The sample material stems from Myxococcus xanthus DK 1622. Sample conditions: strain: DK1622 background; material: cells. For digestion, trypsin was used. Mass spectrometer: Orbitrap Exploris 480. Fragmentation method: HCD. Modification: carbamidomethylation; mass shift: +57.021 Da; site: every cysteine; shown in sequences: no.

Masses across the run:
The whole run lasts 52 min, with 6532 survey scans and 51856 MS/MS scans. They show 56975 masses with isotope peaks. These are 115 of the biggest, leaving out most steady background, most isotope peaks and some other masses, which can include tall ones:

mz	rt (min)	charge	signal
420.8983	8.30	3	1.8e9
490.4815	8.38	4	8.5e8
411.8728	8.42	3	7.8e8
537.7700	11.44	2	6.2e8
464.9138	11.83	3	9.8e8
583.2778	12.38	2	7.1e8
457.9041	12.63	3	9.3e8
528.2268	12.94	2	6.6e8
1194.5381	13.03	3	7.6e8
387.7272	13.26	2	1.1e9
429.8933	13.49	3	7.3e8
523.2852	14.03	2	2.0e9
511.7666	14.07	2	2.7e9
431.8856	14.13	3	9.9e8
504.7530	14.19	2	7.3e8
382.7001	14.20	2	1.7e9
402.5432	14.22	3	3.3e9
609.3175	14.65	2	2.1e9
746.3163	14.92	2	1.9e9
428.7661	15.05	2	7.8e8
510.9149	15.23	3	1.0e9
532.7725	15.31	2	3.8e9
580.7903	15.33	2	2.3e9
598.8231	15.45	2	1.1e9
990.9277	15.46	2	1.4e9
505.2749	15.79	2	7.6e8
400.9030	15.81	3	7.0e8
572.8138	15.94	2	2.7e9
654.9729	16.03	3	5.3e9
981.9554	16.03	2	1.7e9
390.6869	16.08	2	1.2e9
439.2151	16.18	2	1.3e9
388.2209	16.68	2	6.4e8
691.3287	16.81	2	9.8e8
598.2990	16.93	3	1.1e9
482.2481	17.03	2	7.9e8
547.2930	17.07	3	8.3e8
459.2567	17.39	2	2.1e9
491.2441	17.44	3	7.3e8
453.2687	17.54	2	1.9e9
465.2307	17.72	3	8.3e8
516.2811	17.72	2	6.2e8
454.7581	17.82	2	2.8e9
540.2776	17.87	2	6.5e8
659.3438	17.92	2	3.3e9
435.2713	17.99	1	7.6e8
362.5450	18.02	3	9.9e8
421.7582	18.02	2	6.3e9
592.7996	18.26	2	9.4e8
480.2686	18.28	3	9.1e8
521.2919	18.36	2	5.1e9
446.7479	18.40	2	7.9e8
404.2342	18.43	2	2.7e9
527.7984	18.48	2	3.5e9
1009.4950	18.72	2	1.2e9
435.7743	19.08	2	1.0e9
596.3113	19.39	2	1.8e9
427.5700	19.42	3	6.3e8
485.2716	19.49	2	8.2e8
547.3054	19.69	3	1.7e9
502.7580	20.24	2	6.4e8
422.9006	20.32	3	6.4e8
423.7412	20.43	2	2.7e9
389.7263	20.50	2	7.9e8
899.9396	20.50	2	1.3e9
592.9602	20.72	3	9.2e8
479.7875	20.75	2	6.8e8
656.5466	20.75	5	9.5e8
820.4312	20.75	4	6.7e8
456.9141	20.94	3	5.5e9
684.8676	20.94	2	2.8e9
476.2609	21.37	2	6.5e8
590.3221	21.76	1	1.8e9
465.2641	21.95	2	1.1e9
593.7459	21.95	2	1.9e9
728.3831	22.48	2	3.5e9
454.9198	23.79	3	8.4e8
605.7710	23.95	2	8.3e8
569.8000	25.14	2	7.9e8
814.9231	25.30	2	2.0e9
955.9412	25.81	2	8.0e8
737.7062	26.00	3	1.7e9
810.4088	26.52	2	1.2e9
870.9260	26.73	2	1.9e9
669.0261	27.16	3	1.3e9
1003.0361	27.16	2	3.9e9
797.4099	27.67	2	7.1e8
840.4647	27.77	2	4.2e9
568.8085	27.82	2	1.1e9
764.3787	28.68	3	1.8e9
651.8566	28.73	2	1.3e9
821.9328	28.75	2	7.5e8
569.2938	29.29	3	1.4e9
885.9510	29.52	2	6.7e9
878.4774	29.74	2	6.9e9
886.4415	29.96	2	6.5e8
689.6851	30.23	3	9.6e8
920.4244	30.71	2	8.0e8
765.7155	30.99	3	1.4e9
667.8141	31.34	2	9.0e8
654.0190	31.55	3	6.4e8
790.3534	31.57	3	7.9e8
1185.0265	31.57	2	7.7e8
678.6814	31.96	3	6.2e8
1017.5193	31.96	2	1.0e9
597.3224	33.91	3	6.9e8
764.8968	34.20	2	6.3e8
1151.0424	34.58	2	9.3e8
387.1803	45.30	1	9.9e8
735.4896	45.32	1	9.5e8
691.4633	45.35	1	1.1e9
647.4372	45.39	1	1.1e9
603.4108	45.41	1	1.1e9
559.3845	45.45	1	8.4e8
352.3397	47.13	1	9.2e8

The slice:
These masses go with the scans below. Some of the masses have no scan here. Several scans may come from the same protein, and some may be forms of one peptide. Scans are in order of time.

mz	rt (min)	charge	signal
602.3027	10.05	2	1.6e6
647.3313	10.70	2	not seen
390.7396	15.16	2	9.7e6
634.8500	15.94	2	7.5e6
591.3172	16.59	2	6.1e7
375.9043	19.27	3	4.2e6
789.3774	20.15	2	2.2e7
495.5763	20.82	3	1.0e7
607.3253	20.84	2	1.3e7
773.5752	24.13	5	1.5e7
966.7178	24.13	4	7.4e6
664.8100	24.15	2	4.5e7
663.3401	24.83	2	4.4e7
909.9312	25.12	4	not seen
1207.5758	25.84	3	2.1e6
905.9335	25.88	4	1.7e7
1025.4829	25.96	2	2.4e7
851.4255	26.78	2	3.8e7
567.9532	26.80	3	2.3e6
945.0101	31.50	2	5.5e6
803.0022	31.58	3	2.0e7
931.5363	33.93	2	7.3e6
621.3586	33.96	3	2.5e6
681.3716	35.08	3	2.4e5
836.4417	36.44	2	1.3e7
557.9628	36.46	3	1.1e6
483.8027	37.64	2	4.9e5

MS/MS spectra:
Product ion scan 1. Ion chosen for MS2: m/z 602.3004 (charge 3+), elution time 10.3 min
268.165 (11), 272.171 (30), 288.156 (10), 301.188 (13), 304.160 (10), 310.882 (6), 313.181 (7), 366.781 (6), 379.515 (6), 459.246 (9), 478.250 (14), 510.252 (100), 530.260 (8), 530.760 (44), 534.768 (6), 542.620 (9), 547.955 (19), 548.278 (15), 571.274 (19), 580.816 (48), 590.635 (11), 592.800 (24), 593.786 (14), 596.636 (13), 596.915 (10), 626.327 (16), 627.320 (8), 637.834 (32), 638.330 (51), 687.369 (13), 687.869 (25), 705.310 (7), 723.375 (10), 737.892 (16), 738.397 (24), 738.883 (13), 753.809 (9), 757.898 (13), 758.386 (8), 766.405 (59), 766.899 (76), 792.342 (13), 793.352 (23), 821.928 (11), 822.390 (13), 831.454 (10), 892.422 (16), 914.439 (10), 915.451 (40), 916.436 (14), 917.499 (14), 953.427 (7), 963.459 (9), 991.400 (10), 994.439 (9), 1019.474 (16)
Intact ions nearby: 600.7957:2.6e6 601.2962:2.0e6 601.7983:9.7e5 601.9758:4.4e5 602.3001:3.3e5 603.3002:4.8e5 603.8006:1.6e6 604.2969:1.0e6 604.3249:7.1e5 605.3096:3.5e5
Ranked matches:
1. GSQGTVN[Deamidated]SRPPPPGAEPR: 98%
From: Serine/threonine protein kinase (MXAN_6570, Q1CY31)
Labelled peaks: y2 = 272.171, y6 = 626.327, y7 = 723.375, y9 = 917.499, y9(2+) = 459.246, y11(2+) = 580.816, y12(2+) = 638.330, y13(2+) = 687.869, y14(2+) = 738.397, y15(2+) = 766.899, b6 = 530.260, y15-H2O(2+) = 757.898, y15-NH3(2+) = 758.386, y16-H2O(2+) = 821.928, parent-NH3(3+) = 596.636

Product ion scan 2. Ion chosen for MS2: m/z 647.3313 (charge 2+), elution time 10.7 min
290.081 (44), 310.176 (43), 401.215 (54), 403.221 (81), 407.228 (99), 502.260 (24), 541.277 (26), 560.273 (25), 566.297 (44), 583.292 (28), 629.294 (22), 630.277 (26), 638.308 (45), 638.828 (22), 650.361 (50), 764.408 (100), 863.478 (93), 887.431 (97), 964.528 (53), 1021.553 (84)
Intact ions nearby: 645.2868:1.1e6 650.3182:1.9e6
Ranked matches:
1. GSQGTVNSRPPPP: 99%
From: Serine/threonine protein kinase (MXAN_6570, Q1CY31)
Labelled peaks: y3 = 310.176, y4 = 407.228, y6 = 650.361, y7 = 764.408, y8 = 863.478, y9 = 964.528, y10 = 1021.553, b9 = 887.431, b11(2+) = 541.277, y10-H2O(2+) = 502.260, y11-H2O(2+) = 566.297, parent-NH3(2+) = 638.828

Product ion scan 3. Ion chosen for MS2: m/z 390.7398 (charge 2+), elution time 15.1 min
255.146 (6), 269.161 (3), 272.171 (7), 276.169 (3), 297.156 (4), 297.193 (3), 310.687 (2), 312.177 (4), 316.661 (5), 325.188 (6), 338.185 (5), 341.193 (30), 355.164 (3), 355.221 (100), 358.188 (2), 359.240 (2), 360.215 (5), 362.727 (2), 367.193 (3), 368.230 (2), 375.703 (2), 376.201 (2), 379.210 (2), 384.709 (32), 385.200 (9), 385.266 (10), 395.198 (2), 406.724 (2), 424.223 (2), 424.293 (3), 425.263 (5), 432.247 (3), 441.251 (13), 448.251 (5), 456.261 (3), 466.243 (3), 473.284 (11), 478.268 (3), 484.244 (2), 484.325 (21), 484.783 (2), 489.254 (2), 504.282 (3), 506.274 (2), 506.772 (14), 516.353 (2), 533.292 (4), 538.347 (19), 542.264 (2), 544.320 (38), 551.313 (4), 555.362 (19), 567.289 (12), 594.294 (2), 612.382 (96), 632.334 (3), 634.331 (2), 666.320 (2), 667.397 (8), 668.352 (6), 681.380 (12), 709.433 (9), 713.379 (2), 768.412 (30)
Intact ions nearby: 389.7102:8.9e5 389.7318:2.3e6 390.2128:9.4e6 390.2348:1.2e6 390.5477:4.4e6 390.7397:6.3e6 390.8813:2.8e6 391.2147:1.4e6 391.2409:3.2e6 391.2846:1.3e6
Ranked matches:
1. APGAVLPR: 90%
From: Serine/threonine protein kinase (MXAN_6570, Q1CY31)
Labelled peaks: y2 = 272.171, y4 = 484.325, y5 = 555.362, y6 = 612.382, y7 = 709.433, y7(2+) = 355.221, b4 = 297.156, y2-NH3 = 255.146, y3-NH3 = 368.230, a4 = 269.161, internal-PGAV = 325.188
Apparently also in the isolation window: GVMLSHANIAR (3+), giving y3 = 359.240, y4 = 473.284, y5 = 544.320, y6 = 681.380, y7 = 768.412

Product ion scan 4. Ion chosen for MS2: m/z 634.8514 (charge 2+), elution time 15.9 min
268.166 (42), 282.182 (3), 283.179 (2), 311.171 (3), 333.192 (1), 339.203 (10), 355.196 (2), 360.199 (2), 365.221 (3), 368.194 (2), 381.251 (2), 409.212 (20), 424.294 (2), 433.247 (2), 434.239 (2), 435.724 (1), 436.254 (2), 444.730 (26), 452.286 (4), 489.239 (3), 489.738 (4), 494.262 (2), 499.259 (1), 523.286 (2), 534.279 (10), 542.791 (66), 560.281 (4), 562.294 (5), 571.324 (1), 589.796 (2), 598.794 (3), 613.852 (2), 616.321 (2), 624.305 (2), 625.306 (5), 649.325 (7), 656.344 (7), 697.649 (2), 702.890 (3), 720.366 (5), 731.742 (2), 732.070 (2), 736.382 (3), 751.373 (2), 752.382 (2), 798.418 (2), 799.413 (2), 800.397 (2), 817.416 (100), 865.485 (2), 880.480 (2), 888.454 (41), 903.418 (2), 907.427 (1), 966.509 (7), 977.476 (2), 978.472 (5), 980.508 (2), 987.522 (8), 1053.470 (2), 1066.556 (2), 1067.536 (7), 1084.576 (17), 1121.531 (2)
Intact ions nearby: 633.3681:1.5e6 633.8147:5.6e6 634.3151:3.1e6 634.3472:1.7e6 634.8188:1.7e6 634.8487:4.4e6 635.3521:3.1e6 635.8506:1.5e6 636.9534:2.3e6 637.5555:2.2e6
Ranked matches:
1. AIPVAPASGATASR: 99%
From: Serine/threonine protein kinase (MXAN_6570, Q1CY31)
Labelled peaks: y3 = 333.192, y4 = 434.239, y6 = 562.294, y7 = 649.325, y8 = 720.366, y9 = 817.416, y9(2+) = 409.212, y10 = 888.454, y10(2+) = 444.730, y11 = 987.522, y11(2+) = 494.262, y12 = 1084.576, y12(2+) = 542.791, b3 = 282.182, b4 = 381.251, b5 = 452.286, y9-H2O = 799.413, y9-NH3 = 800.397, y10-H2O(2+) = 435.724, y12-H2O = 1066.556, y12-NH3(2+) = 534.279, a5 = 424.294, internal-PVA = 268.166, internal-VAPA = 339.203, internal-PVAP = 365.221, internal-PVAPA = 436.254, internal-PVAPAS = 523.286
Apparently also in the isolation window: AAPAAPAAQPKPPAPAPEKPAAAKPAAAPAQAGGR (5+), giving b4 = 311.171, y4 = 360.199, y7 = 656.344, y9 = 798.418, y11 = 966.509

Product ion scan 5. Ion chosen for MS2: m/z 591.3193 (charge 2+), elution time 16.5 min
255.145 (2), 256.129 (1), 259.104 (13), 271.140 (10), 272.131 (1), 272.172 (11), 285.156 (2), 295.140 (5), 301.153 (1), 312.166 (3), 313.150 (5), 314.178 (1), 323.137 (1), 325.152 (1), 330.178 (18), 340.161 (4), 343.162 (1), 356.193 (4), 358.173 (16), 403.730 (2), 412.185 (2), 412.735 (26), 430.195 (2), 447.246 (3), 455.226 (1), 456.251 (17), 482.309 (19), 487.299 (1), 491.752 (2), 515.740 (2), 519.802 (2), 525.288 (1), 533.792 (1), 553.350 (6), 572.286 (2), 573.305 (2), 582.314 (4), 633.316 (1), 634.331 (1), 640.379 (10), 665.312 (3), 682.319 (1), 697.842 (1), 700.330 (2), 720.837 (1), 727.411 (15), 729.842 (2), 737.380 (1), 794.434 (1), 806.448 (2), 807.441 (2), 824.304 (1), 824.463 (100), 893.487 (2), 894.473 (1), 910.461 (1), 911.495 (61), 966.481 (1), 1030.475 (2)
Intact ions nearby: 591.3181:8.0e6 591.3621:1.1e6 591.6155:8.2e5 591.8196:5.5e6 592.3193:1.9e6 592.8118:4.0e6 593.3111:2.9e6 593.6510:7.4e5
Ranked matches:
1. GGGVSPSSAPIPR: 99%
From: Serine/threonine protein kinase (MXAN_6570, Q1CY31)
Labelled peaks: y2 = 272.172, y4 = 482.309, y5 = 553.350, y6 = 640.379, y7 = 727.411, y8 = 824.463, y8(2+) = 412.735, y9 = 911.495, y9(2+) = 456.251, b4 = 271.140, b5 = 358.173, b6 = 455.226, b9 = 700.330, b11 = 910.461, y2-NH3 = 255.145, y8-H2O = 806.448, y8-NH3 = 807.441, y8-H2O(2+) = 403.730, y9-H2O = 893.487, y9-NH3 = 894.473, y9-H2O(2+) = 447.246, y11-H2O(2+) = 525.288, b5-H2O = 340.161, b9-H2O = 682.319, a5 = 330.178, parent-H2O(2+) = 582.314, internal-SAP = 256.129, internal-GGVS = 301.153, internal-PSSA = 343.162

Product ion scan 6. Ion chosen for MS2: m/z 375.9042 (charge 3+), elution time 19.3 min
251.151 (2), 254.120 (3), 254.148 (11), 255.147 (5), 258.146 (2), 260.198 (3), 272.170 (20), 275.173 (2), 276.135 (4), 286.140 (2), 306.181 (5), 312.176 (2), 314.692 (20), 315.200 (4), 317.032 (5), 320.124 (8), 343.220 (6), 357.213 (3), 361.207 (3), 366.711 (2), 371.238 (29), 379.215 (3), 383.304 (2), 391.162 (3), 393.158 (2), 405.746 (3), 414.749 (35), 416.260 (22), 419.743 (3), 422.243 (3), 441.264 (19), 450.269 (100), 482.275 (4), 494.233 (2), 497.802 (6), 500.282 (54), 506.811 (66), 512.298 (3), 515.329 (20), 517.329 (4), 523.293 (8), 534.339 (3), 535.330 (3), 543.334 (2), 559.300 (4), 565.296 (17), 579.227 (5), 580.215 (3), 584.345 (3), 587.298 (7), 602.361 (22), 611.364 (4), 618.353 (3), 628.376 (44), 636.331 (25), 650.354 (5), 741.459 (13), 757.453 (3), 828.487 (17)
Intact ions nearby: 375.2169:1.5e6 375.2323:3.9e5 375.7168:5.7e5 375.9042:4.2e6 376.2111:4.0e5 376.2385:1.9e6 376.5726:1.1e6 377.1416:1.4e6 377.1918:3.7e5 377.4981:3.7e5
Ranked matches:
1. LLASLKEVPR: 99%
From: Serine/threonine protein kinase (MXAN_6570, Q1CY31)
Labelled peaks: y2 = 272.170, y3 = 371.238, y4 = 500.282, y5 = 628.376, y5(2+) = 314.692, y6 = 741.459, y7 = 828.487, y7(2+) = 414.749, y8(2+) = 450.269, y9(2+) = 506.811, y2-NH3 = 255.147, y4-H2O = 482.275, y5-NH3(2+) = 306.181, y7-H2O(2+) = 405.746, y8-H2O(2+) = 441.264, y9-H2O(2+) = 497.802, internal-KE = 258.146, internal-KEV = 357.213

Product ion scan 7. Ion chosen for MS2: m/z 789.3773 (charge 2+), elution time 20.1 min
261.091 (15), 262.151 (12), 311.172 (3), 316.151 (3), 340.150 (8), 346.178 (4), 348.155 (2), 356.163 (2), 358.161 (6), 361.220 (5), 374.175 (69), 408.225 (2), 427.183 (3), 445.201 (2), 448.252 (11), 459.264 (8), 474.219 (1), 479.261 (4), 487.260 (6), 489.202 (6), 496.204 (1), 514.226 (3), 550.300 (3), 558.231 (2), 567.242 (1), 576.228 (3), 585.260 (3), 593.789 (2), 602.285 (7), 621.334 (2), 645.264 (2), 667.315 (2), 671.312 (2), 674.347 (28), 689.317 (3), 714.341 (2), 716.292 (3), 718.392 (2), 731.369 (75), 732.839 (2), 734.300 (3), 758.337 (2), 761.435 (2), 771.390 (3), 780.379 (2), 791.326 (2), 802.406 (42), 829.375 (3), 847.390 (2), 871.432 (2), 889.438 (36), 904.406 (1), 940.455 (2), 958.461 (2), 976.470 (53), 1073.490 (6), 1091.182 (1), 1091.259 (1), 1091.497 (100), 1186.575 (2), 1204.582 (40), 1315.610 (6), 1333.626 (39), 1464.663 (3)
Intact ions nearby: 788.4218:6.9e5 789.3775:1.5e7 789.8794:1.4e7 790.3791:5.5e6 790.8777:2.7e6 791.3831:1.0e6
Ranked matches:
1. LMEIDSSAGPESVSR: 99%
From: Serine/threonine protein kinase (MXAN_6570, Q1CY31)
Labelled peaks: y2 = 262.151, y3 = 361.220, y4 = 448.252, y6 = 674.347, y7 = 731.369, y8 = 802.406, y9 = 889.438, y10 = 976.470, y11 = 1091.497, y12 = 1204.582, y13 = 1333.626, y13(2+) = 667.315, y14 = 1464.663, y14(2+) = 732.839, b3 = 374.175, b4 = 487.260, b5 = 602.285, b6 = 689.317, b8 = 847.390, b9 = 904.406, y7-NH3 = 714.341, y9-H2O = 871.432, y10-H2O = 958.461, y11-H2O = 1073.490, y12-H2O = 1186.575, y12-H2O(2+) = 593.789, y13-H2O = 1315.610, b3-H2O = 356.163, b6-H2O = 671.312, b7-H2O = 758.337, b8-H2O = 829.375, a3 = 346.178, a4 = 459.264, parent-H2O(2+) = 780.379, internal-ME = 261.091, internal-IDS = 316.151, internal-EID-H2O = 340.150, internal-EID = 358.161, internal-MEID = 489.202

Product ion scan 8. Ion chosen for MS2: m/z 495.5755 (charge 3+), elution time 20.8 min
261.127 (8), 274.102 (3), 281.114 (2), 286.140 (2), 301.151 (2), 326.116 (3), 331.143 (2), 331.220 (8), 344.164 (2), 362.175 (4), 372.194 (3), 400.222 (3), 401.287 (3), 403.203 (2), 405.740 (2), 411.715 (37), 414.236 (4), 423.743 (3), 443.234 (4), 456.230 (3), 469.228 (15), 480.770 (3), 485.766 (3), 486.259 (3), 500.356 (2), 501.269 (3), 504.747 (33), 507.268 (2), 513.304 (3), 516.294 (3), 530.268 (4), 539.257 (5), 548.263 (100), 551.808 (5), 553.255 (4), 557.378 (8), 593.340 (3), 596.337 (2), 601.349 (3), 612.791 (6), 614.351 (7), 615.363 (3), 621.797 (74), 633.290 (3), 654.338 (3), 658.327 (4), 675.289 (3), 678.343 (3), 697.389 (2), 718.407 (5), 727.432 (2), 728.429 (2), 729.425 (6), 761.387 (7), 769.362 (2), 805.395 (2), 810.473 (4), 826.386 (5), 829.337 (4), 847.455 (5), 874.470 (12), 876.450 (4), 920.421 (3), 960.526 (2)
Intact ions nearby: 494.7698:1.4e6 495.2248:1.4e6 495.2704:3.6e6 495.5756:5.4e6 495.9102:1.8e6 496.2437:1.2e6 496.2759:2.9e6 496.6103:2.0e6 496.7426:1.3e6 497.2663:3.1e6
Ranked matches:
1. ELFSADFQSERR: 99%
From: Serine/threonine protein kinase (MXAN_6570, Q1CY31)
Labelled peaks: y2 = 331.220, y6(2+) = 411.715, y7(2+) = 469.228, y8(2+) = 504.747, y10(2+) = 621.797, y11(2+) = 678.343, y3-NH3 = 443.234, y5-NH3 = 658.327, y6-NH3 = 805.395, y6-NH3(2+) = 403.203, y9-H2O(2+) = 539.257, y10-H2O(2+) = 612.791, b3-H2O = 372.194, b8-H2O = 920.421, internal-SAD = 274.102

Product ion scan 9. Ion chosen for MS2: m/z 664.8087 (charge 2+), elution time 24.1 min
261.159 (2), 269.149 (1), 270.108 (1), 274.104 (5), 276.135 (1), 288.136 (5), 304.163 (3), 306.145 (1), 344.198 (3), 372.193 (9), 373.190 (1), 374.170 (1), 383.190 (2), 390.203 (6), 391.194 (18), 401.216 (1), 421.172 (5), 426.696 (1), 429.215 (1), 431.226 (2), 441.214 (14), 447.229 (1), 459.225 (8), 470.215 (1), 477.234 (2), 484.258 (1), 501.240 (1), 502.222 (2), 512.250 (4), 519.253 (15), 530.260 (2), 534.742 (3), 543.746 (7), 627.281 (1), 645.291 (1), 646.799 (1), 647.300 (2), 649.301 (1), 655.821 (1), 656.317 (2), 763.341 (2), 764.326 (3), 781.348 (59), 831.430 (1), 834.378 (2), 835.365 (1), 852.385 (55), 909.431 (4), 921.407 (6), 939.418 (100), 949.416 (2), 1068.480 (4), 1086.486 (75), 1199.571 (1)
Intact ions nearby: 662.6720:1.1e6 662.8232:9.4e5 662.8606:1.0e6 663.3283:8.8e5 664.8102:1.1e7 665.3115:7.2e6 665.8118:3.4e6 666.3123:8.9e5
Ranked matches:
1. ELFSADFQSER: 99%
From: Serine/threonine protein kinase (MXAN_6570, Q1CY31)
Labelled peaks: y2 = 304.163, y3 = 391.194, y4 = 519.253, y6 = 781.348, y7 = 852.385, y7(2+) = 426.696, y8 = 939.418, y8(2+) = 470.215, y9 = 1086.486, y9(2+) = 543.746, y10 = 1199.571, b3 = 390.203, b4 = 477.234, y3-NH3 = 374.170, y4-H2O = 501.240, y4-NH3 = 502.222, y5-NH3 = 649.301, y6-H2O = 763.341, y6-NH3 = 764.326, y7-H2O = 834.378, y7-NH3 = 835.365, y9-H2O = 1068.480, y9-H2O(2+) = 534.742, b3-H2O = 372.193, b4-H2O = 459.225, b5-H2O = 530.260, b6-H2O = 645.291, b8-NH3 = 921.407, internal-LF = 261.159, internal-SAD = 274.104, internal-FQ = 276.135, internal-FSA-H2O = 288.136, internal-FSA = 306.145, internal-FSAD = 421.172

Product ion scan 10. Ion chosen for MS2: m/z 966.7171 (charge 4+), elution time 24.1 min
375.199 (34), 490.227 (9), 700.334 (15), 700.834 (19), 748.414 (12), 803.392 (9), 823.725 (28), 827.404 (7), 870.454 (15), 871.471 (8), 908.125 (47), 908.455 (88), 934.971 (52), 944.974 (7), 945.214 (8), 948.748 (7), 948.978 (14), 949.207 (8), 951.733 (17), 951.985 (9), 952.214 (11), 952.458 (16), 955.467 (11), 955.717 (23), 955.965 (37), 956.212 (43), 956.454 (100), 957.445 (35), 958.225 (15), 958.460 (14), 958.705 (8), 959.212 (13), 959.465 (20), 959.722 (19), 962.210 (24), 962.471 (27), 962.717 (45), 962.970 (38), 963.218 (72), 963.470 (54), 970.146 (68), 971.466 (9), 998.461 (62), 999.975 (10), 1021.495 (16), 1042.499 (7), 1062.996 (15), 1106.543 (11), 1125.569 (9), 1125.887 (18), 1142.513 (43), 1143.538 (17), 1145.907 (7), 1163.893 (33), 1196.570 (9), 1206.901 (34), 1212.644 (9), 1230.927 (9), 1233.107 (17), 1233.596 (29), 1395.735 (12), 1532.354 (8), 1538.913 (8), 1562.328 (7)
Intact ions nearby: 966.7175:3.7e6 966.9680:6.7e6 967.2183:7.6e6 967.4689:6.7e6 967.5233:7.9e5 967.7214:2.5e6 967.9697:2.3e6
Ranked matches:
1. SREGGGPVTDGETRPGVPMDESTRPGVPIEALEDEAR: 90%
From: Serine/threonine protein kinase (MXAN_6570, Q1CY31)
Labelled peaks: y3 = 375.199, y4 = 490.227, y7 = 803.392, y13 = 1395.735, y16(2+) = 870.454, y17(2+) = 934.971, y20(2+) = 1106.543, y23(2+) = 1233.107, y25(3+) = 908.125, y27(3+) = 970.146, b10 = 956.454, b12 = 1142.513, b14(2+) = 700.334, b20(2+) = 998.461, b21(2+) = 1062.996, b24(3+) = 823.725, b33(3+) = 1125.569, b34(3+) = 1163.893, b35(3+) = 1206.901, parent-H2O(4+) = 962.210, parent-NH3(4+) = 962.471, b14(2+) 13C = 700.834, y25(3+) 13C = 908.455, parent-NH3(4+) 13C = 962.717, parent-NH3(4+) 13C2 = 962.970, parent-NH3(4+) 13C3 = 963.218

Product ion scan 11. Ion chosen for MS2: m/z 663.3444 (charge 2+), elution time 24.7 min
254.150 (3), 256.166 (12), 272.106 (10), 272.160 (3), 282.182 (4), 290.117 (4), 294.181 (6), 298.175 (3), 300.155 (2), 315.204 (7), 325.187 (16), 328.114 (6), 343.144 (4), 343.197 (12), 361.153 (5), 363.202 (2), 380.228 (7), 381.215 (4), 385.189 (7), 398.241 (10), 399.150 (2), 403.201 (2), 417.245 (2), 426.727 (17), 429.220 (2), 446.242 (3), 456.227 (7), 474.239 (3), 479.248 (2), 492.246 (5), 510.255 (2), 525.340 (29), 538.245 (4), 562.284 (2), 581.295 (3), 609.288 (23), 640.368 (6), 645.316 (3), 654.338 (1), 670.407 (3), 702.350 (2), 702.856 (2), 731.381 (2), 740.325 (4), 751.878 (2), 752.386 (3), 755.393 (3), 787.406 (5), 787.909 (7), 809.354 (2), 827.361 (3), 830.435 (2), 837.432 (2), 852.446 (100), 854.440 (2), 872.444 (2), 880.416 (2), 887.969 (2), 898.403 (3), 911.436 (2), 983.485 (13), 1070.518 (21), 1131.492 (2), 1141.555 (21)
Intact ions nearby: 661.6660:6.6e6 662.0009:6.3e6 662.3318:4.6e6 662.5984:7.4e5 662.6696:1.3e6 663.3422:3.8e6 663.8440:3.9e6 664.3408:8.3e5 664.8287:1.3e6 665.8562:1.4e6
Ranked matches:
1. ALASMPDDPLAPK: 99%
From: Serine/threonine protein kinase (MXAN_6570, Q1CY31)
Labelled peaks: y3 = 315.204, y5 = 525.340, y6 = 640.368, y7 = 755.393, y8 = 852.446, y8(2+) = 426.727, y9 = 983.485, y9(2+) = 492.246, y10 = 1070.518, y11 = 1141.555, b3 = 256.166, b4 = 343.197, b5 = 474.239, b9 = 898.403, y3-NH3 = 298.175, b4-H2O = 325.187, b5-H2O = 456.227, a5 = 446.242, parent-H2O(2+) = 654.338, internal-LAS-H2O = 254.150, internal-ASM-H2O = 272.106, internal-LAS = 272.160, internal-PLA = 282.182, internal-ASM = 290.117, internal-PDD = 328.114, internal-LASM = 403.201, internal-PDDPLA = 609.288

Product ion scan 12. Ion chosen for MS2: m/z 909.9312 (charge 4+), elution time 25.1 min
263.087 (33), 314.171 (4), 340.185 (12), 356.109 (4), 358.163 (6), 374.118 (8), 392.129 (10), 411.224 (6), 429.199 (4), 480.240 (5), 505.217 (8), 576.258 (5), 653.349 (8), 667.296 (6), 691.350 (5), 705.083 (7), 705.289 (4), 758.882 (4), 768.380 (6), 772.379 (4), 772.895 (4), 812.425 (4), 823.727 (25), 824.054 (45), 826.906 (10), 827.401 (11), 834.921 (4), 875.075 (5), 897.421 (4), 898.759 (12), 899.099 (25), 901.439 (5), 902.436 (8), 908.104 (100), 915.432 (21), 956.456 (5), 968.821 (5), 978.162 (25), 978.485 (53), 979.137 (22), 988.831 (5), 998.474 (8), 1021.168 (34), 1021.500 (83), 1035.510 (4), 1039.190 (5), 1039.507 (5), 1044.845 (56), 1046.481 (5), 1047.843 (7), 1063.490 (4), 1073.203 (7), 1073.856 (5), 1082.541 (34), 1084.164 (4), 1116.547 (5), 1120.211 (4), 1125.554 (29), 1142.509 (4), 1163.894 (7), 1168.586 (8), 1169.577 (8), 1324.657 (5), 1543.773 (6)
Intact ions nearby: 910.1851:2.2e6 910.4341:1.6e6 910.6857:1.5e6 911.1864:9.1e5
Compared with scan 10, this peptide measures about 227.14 Da lighter. Recurring here: that scan's b10, b12, b20(2+), b24(3+), b33(3+) and b34(3+). Moved by the same mass: scan 10's y4 to 263.087 (y2 here), y7 to 576.258 (y5 here), y13 to 1168.586 (y11 here).
Ranked matches:
1. SREGGGPVTDGETRPGVPMDESTRPGVPIEALEDE: 90%
From: Serine/threonine protein kinase (MXAN_6570, Q1CY31)
Labelled peaks: y2 = 263.087, y3 = 392.129, y4 = 505.217, y5 = 576.258, y6 = 705.289, y8 = 915.432, y11 = 1168.586, y12 = 1324.657, b10 = 956.456, b12 = 1142.509, b17(2+) = 826.906, b20(2+) = 998.474, b24(3+) = 823.727, b26(3+) = 875.075, b27(3+) = 908.104, b29(3+) = 978.162, b30(3+) = 1021.168, b31(3+) = 1044.845, b32(3+) = 1082.541, b33(3+) = 1125.554, b34(3+) = 1163.894, y3-H2O = 374.118, y8-H2O = 897.421, b16-H2O(2+) = 768.380, internal-IEA = 314.171, internal-LED = 358.163, internal-PIEA = 411.224, internal-ALED = 429.199, internal-PIEALE = 653.349, b24(3+) 13C = 824.054, b17(2+) 13C = 827.401, b30(3+) 13C = 1021.500

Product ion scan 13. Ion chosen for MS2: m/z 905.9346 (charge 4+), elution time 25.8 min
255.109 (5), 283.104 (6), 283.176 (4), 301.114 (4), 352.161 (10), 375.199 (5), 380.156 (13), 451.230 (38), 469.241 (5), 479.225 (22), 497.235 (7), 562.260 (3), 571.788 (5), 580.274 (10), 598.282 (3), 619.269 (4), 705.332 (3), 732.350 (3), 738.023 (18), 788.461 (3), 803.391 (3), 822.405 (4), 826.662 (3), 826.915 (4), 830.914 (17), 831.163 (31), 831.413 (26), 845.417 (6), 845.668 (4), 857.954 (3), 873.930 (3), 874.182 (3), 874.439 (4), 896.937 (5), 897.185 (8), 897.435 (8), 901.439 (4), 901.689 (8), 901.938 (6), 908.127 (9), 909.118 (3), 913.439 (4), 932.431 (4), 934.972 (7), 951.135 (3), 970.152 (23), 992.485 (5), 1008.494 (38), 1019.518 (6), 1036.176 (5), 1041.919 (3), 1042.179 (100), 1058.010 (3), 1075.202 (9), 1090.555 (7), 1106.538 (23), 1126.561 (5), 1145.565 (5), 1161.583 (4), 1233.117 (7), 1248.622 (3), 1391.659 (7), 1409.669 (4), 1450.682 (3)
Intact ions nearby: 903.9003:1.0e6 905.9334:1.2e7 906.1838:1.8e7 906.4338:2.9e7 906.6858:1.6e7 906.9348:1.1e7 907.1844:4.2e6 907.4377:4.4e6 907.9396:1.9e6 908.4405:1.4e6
Against scan 10, the neutral mass is about 243.13 Da lighter. The peaks in common include scan 10's y3, y7, y17(2+), y20(2+), y23(2+), y25(3+) and y27(3+).
Ranked matches:
1. EGGGPVTDGETRPGVPMDESTRPGVPIEALEDEAR: 99%
From: Serine/threonine protein kinase (MXAN_6570, Q1CY31)
Labelled peaks: y3 = 375.199, y5 = 619.269, y6 = 732.350, y7 = 803.391, y8 = 932.431, y10(2+) = 571.788, y17(2+) = 934.972, y18(2+) = 992.485, y19(2+) = 1058.010, y20(2+) = 1106.538, y20(3+) = 738.023, y23(2+) = 1233.117, y23(3+) = 822.405, y24(3+) = 874.439, y25(3+) = 908.127, y26(3+) = 951.135, y27(3+) = 970.152, y28(3+) = 1008.494, y29(3+) = 1042.179, y30(3+) = 1075.202, y32(3+) = 1126.561, y33(3+) = 1145.565, b4 = 301.114, b6 = 497.235, b7 = 598.282, b15 = 1409.669, b15(2+) = 705.332, b4-H2O = 283.104, b5-H2O = 380.156, b6-H2O = 479.225, b7-H2O = 580.274, b15-H2O = 1391.659, a6 = 469.241, parent-H2O(4+) = 901.439, parent-NH3(4+) = 901.689, parent-NH3(4+) 13C = 901.938

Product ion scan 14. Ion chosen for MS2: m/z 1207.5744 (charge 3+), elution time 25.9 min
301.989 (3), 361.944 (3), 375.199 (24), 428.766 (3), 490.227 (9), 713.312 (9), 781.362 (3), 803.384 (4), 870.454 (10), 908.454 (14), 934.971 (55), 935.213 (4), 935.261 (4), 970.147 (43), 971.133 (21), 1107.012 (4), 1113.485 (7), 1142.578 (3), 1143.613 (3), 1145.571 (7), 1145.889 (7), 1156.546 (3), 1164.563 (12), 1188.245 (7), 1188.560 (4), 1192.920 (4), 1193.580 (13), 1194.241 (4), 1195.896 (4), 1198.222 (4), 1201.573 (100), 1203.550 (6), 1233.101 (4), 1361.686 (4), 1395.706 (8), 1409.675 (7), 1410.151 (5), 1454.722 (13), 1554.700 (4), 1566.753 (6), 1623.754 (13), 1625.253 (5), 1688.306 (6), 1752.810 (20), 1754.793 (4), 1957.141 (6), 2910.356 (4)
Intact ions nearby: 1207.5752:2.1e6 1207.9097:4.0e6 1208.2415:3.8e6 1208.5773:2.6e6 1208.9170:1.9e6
Same neutral mass as scan 13, at another charge and at about the same time. Shared peaks include that scan's b15, y3, y7, y17(2+) and y23(2+).
Ranked matches:
1. EGGGPVTDGETRPGVPMDESTRPGVPIEALEDEAR: 90%
From: Serine/threonine protein kinase (MXAN_6570, Q1CY31)
Labelled peaks: y3 = 375.199, y4 = 490.227, y7 = 803.384, y10 = 1142.578, y13 = 1395.706, y16(2+) = 870.454, y17(2+) = 934.971, y23(2+) = 1233.101, y25(2+) = 1361.686, y27(2+) = 1454.722, y34(3+) = 1164.563, b8 = 713.312, b15 = 1409.675, b18 = 1752.810, b32(2+) = 1623.754, b33(2+) = 1688.306, parent-H2O(3+) = 1201.573

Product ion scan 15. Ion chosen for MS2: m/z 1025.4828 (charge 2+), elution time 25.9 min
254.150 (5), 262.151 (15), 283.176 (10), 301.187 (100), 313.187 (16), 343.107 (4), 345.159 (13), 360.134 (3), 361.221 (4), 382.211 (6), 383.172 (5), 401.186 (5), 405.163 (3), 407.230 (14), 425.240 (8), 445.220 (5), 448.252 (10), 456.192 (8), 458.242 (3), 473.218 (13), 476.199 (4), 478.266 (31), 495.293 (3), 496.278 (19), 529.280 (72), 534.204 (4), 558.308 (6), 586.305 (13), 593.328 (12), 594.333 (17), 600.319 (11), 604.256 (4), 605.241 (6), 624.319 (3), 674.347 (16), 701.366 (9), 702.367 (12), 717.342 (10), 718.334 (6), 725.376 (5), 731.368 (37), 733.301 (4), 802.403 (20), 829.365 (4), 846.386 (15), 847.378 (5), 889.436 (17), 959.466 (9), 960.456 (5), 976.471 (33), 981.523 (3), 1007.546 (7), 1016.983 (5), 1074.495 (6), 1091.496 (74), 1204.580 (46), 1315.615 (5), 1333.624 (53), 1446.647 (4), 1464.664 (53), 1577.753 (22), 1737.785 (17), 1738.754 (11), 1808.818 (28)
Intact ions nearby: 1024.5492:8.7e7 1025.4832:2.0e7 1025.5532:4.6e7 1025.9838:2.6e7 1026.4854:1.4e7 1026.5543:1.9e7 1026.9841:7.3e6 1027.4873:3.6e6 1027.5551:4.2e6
Against scan 7, the neutral mass is about 472.21 Da heavier. The peaks in common include that scan's y7, y8, y9, y10, y11, y12, y13 and y14. Shifted by that mass: that scan's b3 to 846.386 (b7 here), b4 to 959.466 (b8 here), b5 to 1074.495 (b9 here).
Ranked matches:
1. LQACLMEIDSSAGPESVSR: 99%
From: Serine/threonine protein kinase (MXAN_6570, Q1CY31)
Labelled peaks: y2 = 262.151, y3 = 361.221, y4 = 448.252, y6 = 674.347, y7 = 731.368, y8 = 802.403, y9 = 889.436, y9(2+) = 445.220, y10 = 976.471, y11 = 1091.496, y12 = 1204.580, y13 = 1333.624, y14 = 1464.664, y15 = 1577.753, y16 = 1737.785, y17 = 1808.818, b3 = 313.187, b4 = 473.218, b5 = 586.305, b6 = 717.342, b7 = 846.386, b8 = 959.466, b9 = 1074.495, y13-H2O = 1315.615, y14-H2O = 1446.647, b4-NH3 = 456.192, b7-NH3 = 829.365, a5 = 558.308, internal-ACL = 345.159, internal-QAC = 360.134, internal-CLM = 405.163, internal-ACLM = 476.199, internal-CLME = 534.204

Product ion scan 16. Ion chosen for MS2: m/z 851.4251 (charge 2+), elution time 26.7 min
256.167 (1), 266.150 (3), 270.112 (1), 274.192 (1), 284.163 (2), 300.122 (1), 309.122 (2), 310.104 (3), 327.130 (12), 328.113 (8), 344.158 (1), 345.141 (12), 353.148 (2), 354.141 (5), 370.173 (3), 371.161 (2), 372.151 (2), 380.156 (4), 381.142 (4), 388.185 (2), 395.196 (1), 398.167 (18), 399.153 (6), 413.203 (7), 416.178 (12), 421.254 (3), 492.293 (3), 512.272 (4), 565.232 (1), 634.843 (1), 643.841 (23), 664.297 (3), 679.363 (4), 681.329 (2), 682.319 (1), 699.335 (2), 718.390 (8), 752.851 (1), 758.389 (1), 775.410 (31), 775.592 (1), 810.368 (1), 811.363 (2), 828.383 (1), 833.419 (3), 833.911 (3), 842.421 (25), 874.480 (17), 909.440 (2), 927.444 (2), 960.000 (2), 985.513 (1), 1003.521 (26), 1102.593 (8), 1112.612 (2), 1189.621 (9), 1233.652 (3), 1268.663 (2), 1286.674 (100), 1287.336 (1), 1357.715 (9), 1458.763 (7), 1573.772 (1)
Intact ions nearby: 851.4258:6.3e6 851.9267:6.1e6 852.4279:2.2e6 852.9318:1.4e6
Ranked matches:
1. QDTAPSVEVGPEAFVR: 99%
From: Serine/threonine protein kinase (MXAN_6570, Q1CY31)
Labelled peaks: y2 = 274.192, y3 = 421.254, y4 = 492.293, y6 = 718.390, y7 = 775.410, y8 = 874.480, y9 = 1003.521, y10 = 1102.593, y11 = 1189.621, y12 = 1286.674, y12(2+) = 643.841, y13 = 1357.715, y13(2+) = 679.363, y14 = 1458.763, y15 = 1573.772, b3 = 345.141, b4 = 416.178, b7 = 699.335, b8 = 828.383, b9 = 927.444, y7-NH3 = 758.389, y9-H2O = 985.513, y12-H2O = 1268.663, y12-H2O(2+) = 634.843, b3-H2O = 327.130, b3-NH3 = 328.113, b4-H2O = 398.167, b4-NH3 = 399.153, b8-H2O = 810.368, b9-H2O = 909.440, a4 = 388.185, parent-H2O(2+) = 842.421, internal-PSV-H2O = 266.150, internal-PSV = 284.163, internal-PSVE = 413.203, internal-PSVEV = 512.272

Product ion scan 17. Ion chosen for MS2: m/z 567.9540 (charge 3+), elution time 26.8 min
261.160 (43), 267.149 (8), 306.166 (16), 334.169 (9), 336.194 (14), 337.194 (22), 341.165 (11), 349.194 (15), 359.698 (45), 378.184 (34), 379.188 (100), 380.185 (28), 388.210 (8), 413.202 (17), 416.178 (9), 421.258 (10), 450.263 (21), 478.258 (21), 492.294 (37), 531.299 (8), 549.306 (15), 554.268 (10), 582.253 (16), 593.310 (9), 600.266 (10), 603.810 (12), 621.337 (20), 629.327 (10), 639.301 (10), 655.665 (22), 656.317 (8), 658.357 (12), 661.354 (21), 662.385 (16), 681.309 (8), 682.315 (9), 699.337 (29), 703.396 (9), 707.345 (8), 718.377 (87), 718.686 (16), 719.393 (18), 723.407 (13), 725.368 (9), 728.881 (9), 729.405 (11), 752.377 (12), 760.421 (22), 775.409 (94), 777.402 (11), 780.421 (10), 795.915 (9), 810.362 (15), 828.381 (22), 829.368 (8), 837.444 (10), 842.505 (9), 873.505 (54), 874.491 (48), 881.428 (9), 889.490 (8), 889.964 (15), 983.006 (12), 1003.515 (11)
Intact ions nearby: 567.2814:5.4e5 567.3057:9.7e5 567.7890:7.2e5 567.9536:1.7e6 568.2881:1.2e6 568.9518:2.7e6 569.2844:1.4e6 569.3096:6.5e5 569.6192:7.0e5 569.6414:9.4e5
Same neutral mass as scan 16, at another charge and at about the same time. Shared peaks include that scan's b7, b8, y3, y4, y6, y7, y8 and y9.
Ranked matches:
1. QDTAPSVEVGPEAFVR: 99%
From: Serine/threonine protein kinase (MXAN_6570, Q1CY31)
Labelled peaks: y3 = 421.258, y4 = 492.294, y5 = 621.337, y6 = 718.377, y6(2+) = 359.698, y7 = 775.409, y7(2+) = 388.210, y8 = 874.491, y9 = 1003.515, b4 = 416.178, b6 = 600.266, b7 = 699.337, b8 = 828.381, b6-H2O = 582.253, b7-H2O = 681.309, b7-NH3 = 682.315, b8-H2O = 810.362, internal-PSVE = 413.202

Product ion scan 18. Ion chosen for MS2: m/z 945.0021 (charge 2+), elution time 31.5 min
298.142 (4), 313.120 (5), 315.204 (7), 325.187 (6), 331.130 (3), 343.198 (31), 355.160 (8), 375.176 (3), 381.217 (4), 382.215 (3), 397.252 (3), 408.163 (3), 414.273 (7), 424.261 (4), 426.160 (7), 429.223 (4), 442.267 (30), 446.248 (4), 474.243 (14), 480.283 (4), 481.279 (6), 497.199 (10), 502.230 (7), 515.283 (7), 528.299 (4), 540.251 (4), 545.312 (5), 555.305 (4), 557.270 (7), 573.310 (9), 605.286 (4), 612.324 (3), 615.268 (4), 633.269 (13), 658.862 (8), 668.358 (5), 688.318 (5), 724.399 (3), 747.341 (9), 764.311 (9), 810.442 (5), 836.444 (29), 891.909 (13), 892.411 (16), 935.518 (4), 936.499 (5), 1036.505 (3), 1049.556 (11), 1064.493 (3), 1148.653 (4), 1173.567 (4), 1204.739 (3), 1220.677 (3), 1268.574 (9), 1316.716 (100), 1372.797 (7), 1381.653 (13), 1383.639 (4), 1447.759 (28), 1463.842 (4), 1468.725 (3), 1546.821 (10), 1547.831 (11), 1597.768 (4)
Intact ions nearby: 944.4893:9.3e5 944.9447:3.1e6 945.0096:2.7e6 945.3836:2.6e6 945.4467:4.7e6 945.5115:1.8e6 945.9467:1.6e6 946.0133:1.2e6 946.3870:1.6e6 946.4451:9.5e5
Ranked matches:
1. SGVVVMPAVNVPAPAPMPR: 90%
From: Serine/threonine protein kinase (MXAN_6570, Q1CY31)
Labelled peaks: y6 = 668.358, y8 = 836.444, y9 = 935.518, y10 = 1049.556, y13 = 1316.716, y13(2+) = 658.862, y14 = 1447.759, y15 = 1546.821, b4 = 343.198, b5 = 442.267, b6 = 573.310, b4-H2O = 325.187, b5-H2O = 424.261, b6-H2O = 555.305, a4 = 315.204, a5 = 414.273, a6 = 545.312, parent-NH3(2+) = 936.499, internal-PAVNV = 481.279, y15 13C = 1547.831

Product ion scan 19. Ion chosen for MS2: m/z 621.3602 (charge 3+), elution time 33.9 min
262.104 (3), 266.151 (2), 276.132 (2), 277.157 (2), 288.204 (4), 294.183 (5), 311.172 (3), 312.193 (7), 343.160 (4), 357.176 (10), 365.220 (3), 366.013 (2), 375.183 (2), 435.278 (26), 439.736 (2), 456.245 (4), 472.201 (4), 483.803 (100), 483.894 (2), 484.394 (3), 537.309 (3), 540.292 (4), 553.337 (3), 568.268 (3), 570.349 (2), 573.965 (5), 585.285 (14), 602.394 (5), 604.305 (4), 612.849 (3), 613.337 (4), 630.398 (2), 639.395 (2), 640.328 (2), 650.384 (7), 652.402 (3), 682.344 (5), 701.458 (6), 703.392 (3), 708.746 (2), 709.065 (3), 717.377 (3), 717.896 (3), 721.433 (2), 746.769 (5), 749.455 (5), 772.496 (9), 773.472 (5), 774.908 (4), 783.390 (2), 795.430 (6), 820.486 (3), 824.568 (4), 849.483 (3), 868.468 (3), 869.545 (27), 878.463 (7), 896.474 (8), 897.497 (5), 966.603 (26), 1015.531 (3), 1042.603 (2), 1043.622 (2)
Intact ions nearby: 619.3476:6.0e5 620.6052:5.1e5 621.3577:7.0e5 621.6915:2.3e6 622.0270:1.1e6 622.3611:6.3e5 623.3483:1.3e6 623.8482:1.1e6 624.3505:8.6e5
Ranked matches:
1. LDQVEPLTPPAVTALVAK: 99%
From: Serine/threonine protein kinase (MXAN_6570, Q1CY31)
Labelled peaks: y6 = 602.394, y7 = 701.458, y8 = 772.496, y9 = 869.545, y9(2+) = 435.278, y10 = 966.603, y10(2+) = 483.803, y13(2+) = 639.395, b3 = 357.176, b4 = 456.245, b5 = 585.285, b6 = 682.344, b7 = 795.430, b8 = 896.474, y13-H2O(2+) = 630.398, b5-NH3 = 568.268, b8-H2O = 878.463, internal-PPA = 266.151, internal-PLT-H2O = 294.183, internal-PLT = 312.193, internal-DQV = 343.160, internal-PPAV = 365.220, internal-DQVE = 472.201, internal-PAVTAL = 553.337

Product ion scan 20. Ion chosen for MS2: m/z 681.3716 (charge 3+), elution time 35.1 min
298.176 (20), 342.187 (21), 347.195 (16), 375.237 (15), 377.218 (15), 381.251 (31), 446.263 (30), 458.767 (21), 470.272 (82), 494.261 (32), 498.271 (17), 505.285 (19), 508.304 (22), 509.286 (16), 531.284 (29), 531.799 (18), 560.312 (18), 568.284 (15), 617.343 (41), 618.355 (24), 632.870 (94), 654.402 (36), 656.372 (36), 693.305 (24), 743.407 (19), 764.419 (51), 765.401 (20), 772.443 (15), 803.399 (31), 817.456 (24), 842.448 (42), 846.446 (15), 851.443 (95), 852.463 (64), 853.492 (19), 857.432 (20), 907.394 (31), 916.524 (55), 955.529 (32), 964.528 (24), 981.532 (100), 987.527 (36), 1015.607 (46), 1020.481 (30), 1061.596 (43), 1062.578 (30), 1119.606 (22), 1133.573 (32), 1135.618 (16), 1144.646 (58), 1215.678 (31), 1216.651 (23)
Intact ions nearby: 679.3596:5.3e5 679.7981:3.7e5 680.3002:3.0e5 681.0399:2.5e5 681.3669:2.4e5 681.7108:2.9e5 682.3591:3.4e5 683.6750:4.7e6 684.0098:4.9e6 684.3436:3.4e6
Ranked matches:
1. TIRLDGPVEPLSFFPTPR: 90%
From: Serine/threonine protein kinase (MXAN_6570, Q1CY31)
Labelled peaks: y4 = 470.272, y5 = 617.343, y6 = 764.419, y7 = 851.443, y8 = 964.528, y9 = 1061.596, y9(2+) = 531.284, b6 = 656.372, b7(2+) = 377.218, b9 = 981.532, internal-PLS = 298.176

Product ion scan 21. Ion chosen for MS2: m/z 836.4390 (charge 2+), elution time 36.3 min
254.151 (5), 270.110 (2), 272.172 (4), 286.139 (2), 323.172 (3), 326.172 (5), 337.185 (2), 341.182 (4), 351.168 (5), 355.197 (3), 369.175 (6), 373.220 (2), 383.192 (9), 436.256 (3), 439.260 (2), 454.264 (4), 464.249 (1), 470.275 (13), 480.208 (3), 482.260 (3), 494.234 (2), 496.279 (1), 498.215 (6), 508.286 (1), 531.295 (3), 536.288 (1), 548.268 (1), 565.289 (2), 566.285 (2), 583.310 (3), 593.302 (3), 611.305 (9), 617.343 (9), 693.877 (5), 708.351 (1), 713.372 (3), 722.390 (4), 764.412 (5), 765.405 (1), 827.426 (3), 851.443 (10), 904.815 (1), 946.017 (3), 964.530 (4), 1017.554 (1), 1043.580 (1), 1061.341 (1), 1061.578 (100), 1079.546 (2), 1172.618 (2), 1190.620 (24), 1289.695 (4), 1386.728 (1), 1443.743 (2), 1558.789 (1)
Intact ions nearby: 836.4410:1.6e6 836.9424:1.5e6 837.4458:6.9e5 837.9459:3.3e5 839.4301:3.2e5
Against scan 20, the neutral mass is about 370.23 Da lighter. Recurring here: scan 20's y4, y5, y6, y7, y8, y9 and y9(2+). Shifted by that mass: that scan's b6 to 286.139 (b3 here), b9 to 611.305 (b6 here).
Ranked matches:
1. LDGPVEPLSFFPTPR: 99%
From: Serine/threonine protein kinase (MXAN_6570, Q1CY31)
Labelled peaks: y2 = 272.172, y3 = 373.220, y4 = 470.275, y5 = 617.343, y6 = 764.412, y7 = 851.443, y8 = 964.530, y9 = 1061.578, y9(2+) = 531.295, y10 = 1190.620, y11 = 1289.695, y12 = 1386.728, y12(2+) = 693.877, y13 = 1443.743, y13(2+) = 722.390, y14 = 1558.789, b3 = 286.139, b4 = 383.192, b5 = 482.260, b6 = 611.305, b7 = 708.351, y9-H2O = 1043.580, y10-H2O = 1172.618, y13-H2O(2+) = 713.372, b5-H2O = 464.249, b6-H2O = 593.302, a4 = 355.197, a5 = 454.264, a6 = 583.310, parent-H2O(2+) = 827.426, internal-GPV = 254.151, internal-DGP = 270.110, internal-PVE = 326.172, internal-DGPV = 369.175, internal-VEPL = 439.260

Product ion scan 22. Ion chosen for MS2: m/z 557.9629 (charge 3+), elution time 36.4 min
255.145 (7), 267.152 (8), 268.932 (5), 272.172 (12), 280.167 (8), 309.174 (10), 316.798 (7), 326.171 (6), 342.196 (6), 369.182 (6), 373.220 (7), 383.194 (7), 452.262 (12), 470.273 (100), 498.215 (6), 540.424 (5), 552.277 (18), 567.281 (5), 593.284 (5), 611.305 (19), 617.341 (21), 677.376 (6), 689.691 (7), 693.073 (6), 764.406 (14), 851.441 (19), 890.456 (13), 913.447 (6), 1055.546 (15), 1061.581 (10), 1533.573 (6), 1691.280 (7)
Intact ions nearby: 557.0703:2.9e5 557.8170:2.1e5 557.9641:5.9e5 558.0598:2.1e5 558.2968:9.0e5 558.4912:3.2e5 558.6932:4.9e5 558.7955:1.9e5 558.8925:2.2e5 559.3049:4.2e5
The same neutral mass as scan 21, at another charge and at about the same time. Recurring here: scan 21's b6, y2, y3, y4, y5, y6, y7 and y9.
Ranked matches:
1. LDGPVEPLSFFPTPR: 99%
From: Serine/threonine protein kinase (MXAN_6570, Q1CY31)
Labelled peaks: y2 = 272.172, y3 = 373.220, y4 = 470.273, y5 = 617.341, y5(2+) = 309.174, y6 = 764.406, y7 = 851.441, y9 = 1061.581, b4 = 383.194, b6 = 611.305, b10 = 1055.546, y2-NH3 = 255.145, y4-H2O = 452.262, b9-H2O = 890.456, internal-PVE = 326.171

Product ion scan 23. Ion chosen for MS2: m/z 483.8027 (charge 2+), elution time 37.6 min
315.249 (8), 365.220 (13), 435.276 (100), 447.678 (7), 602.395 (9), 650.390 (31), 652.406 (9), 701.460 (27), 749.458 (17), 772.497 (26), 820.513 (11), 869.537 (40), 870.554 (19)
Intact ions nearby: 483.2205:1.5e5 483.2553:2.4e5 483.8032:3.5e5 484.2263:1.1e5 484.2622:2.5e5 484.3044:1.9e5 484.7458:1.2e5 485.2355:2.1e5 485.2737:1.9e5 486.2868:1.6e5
Against scan 19, the neutral mass is about 895.47 Da lighter. Recurring here: scan 19's y6, y7, y8 and y9(2+).
Ranked matches:
1. PPAVTALVAK: 99%
From: Serine/threonine protein kinase (MXAN_6570, Q1CY31)
Labelled peaks: y6 = 602.395, y7 = 701.460, y8 = 772.497, y9(2+) = 435.276, b4 = 365.220, b7 = 650.390, b8 = 749.458

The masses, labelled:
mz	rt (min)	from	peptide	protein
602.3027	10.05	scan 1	GSQGTVN[Deamidated]SRPPPPGAEPR	Serine/threonine protein kinase (Q1CY31)
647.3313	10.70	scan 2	GSQGTVNSRPPPP	Serine/threonine protein kinase (Q1CY31)
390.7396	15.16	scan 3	APGAVLPR	Serine/threonine protein kinase (Q1CY31)
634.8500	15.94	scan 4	AIPVAPASGATASR	Serine/threonine protein kinase (Q1CY31)
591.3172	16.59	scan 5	GGGVSPSSAPIPR	Serine/threonine protein kinase (Q1CY31)
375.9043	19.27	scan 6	LLASLKEVPR	Serine/threonine protein kinase (Q1CY31)
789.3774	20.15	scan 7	LMEIDSSAGPESVSR	Serine/threonine protein kinase (Q1CY31)
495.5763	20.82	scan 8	ELFSADFQSERR	Serine/threonine protein kinase (Q1CY31)
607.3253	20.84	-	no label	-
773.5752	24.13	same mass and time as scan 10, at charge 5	SREGGGPVTDGETRPGVPMDESTRPGVPIEALEDEAR	Serine/threonine protein kinase (Q1CY31)
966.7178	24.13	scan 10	SREGGGPVTDGETRPGVPMDESTRPGVPIEALEDEAR	Serine/threonine protein kinase (Q1CY31)
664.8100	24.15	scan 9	ELFSADFQSER	Serine/threonine protein kinase (Q1CY31)
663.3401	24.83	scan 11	ALASMPDDPLAPK	Serine/threonine protein kinase (Q1CY31)
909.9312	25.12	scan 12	SREGGGPVTDGETRPGVPMDESTRPGVPIEALEDE	Serine/threonine protein kinase (Q1CY31)
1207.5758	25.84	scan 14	EGGGPVTDGETRPGVPMDESTRPGVPIEALEDEAR	Serine/threonine protein kinase (Q1CY31)
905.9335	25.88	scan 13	EGGGPVTDGETRPGVPMDESTRPGVPIEALEDEAR	Serine/threonine protein kinase (Q1CY31)
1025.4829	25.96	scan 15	LQACLMEIDSSAGPESVSR	Serine/threonine protein kinase (Q1CY31)
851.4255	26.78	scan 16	QDTAPSVEVGPEAFVR	Serine/threonine protein kinase (Q1CY31)
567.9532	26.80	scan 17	QDTAPSVEVGPEAFVR	Serine/threonine protein kinase (Q1CY31)
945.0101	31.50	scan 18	SGVVVMPAVNVPAPAPMPR	Serine/threonine protein kinase (Q1CY31)
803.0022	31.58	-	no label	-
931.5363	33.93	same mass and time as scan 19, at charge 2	LDQVEPLTPPAVTALVAK	Serine/threonine protein kinase (Q1CY31)
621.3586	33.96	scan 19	LDQVEPLTPPAVTALVAK	Serine/threonine protein kinase (Q1CY31)
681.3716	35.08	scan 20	TIRLDGPVEPLSFFPTPR	Serine/threonine protein kinase (Q1CY31)
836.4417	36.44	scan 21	LDGPVEPLSFFPTPR	Serine/threonine protein kinase (Q1CY31)
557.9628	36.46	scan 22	LDGPVEPLSFFPTPR	Serine/threonine protein kinase (Q1CY31)
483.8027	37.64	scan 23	PPAVTALVAK	Serine/threonine protein kinase (Q1CY31)

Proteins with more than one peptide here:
- Scans 1, 2, 3, 4, 5, 6, 7, 8, 9, 10, 11, 12, 13, 14, 15, 16, 17, 18, 19, 20, 21, 22 and 23: 20 peptides of Serine/threonine protein kinase (MXAN_6570, Q1CY31). These scans cover residues 273-290, 310-328, 332-353, 361-373, 383-437, 443-471, 563-607 and 787-800 of its 1243 residues.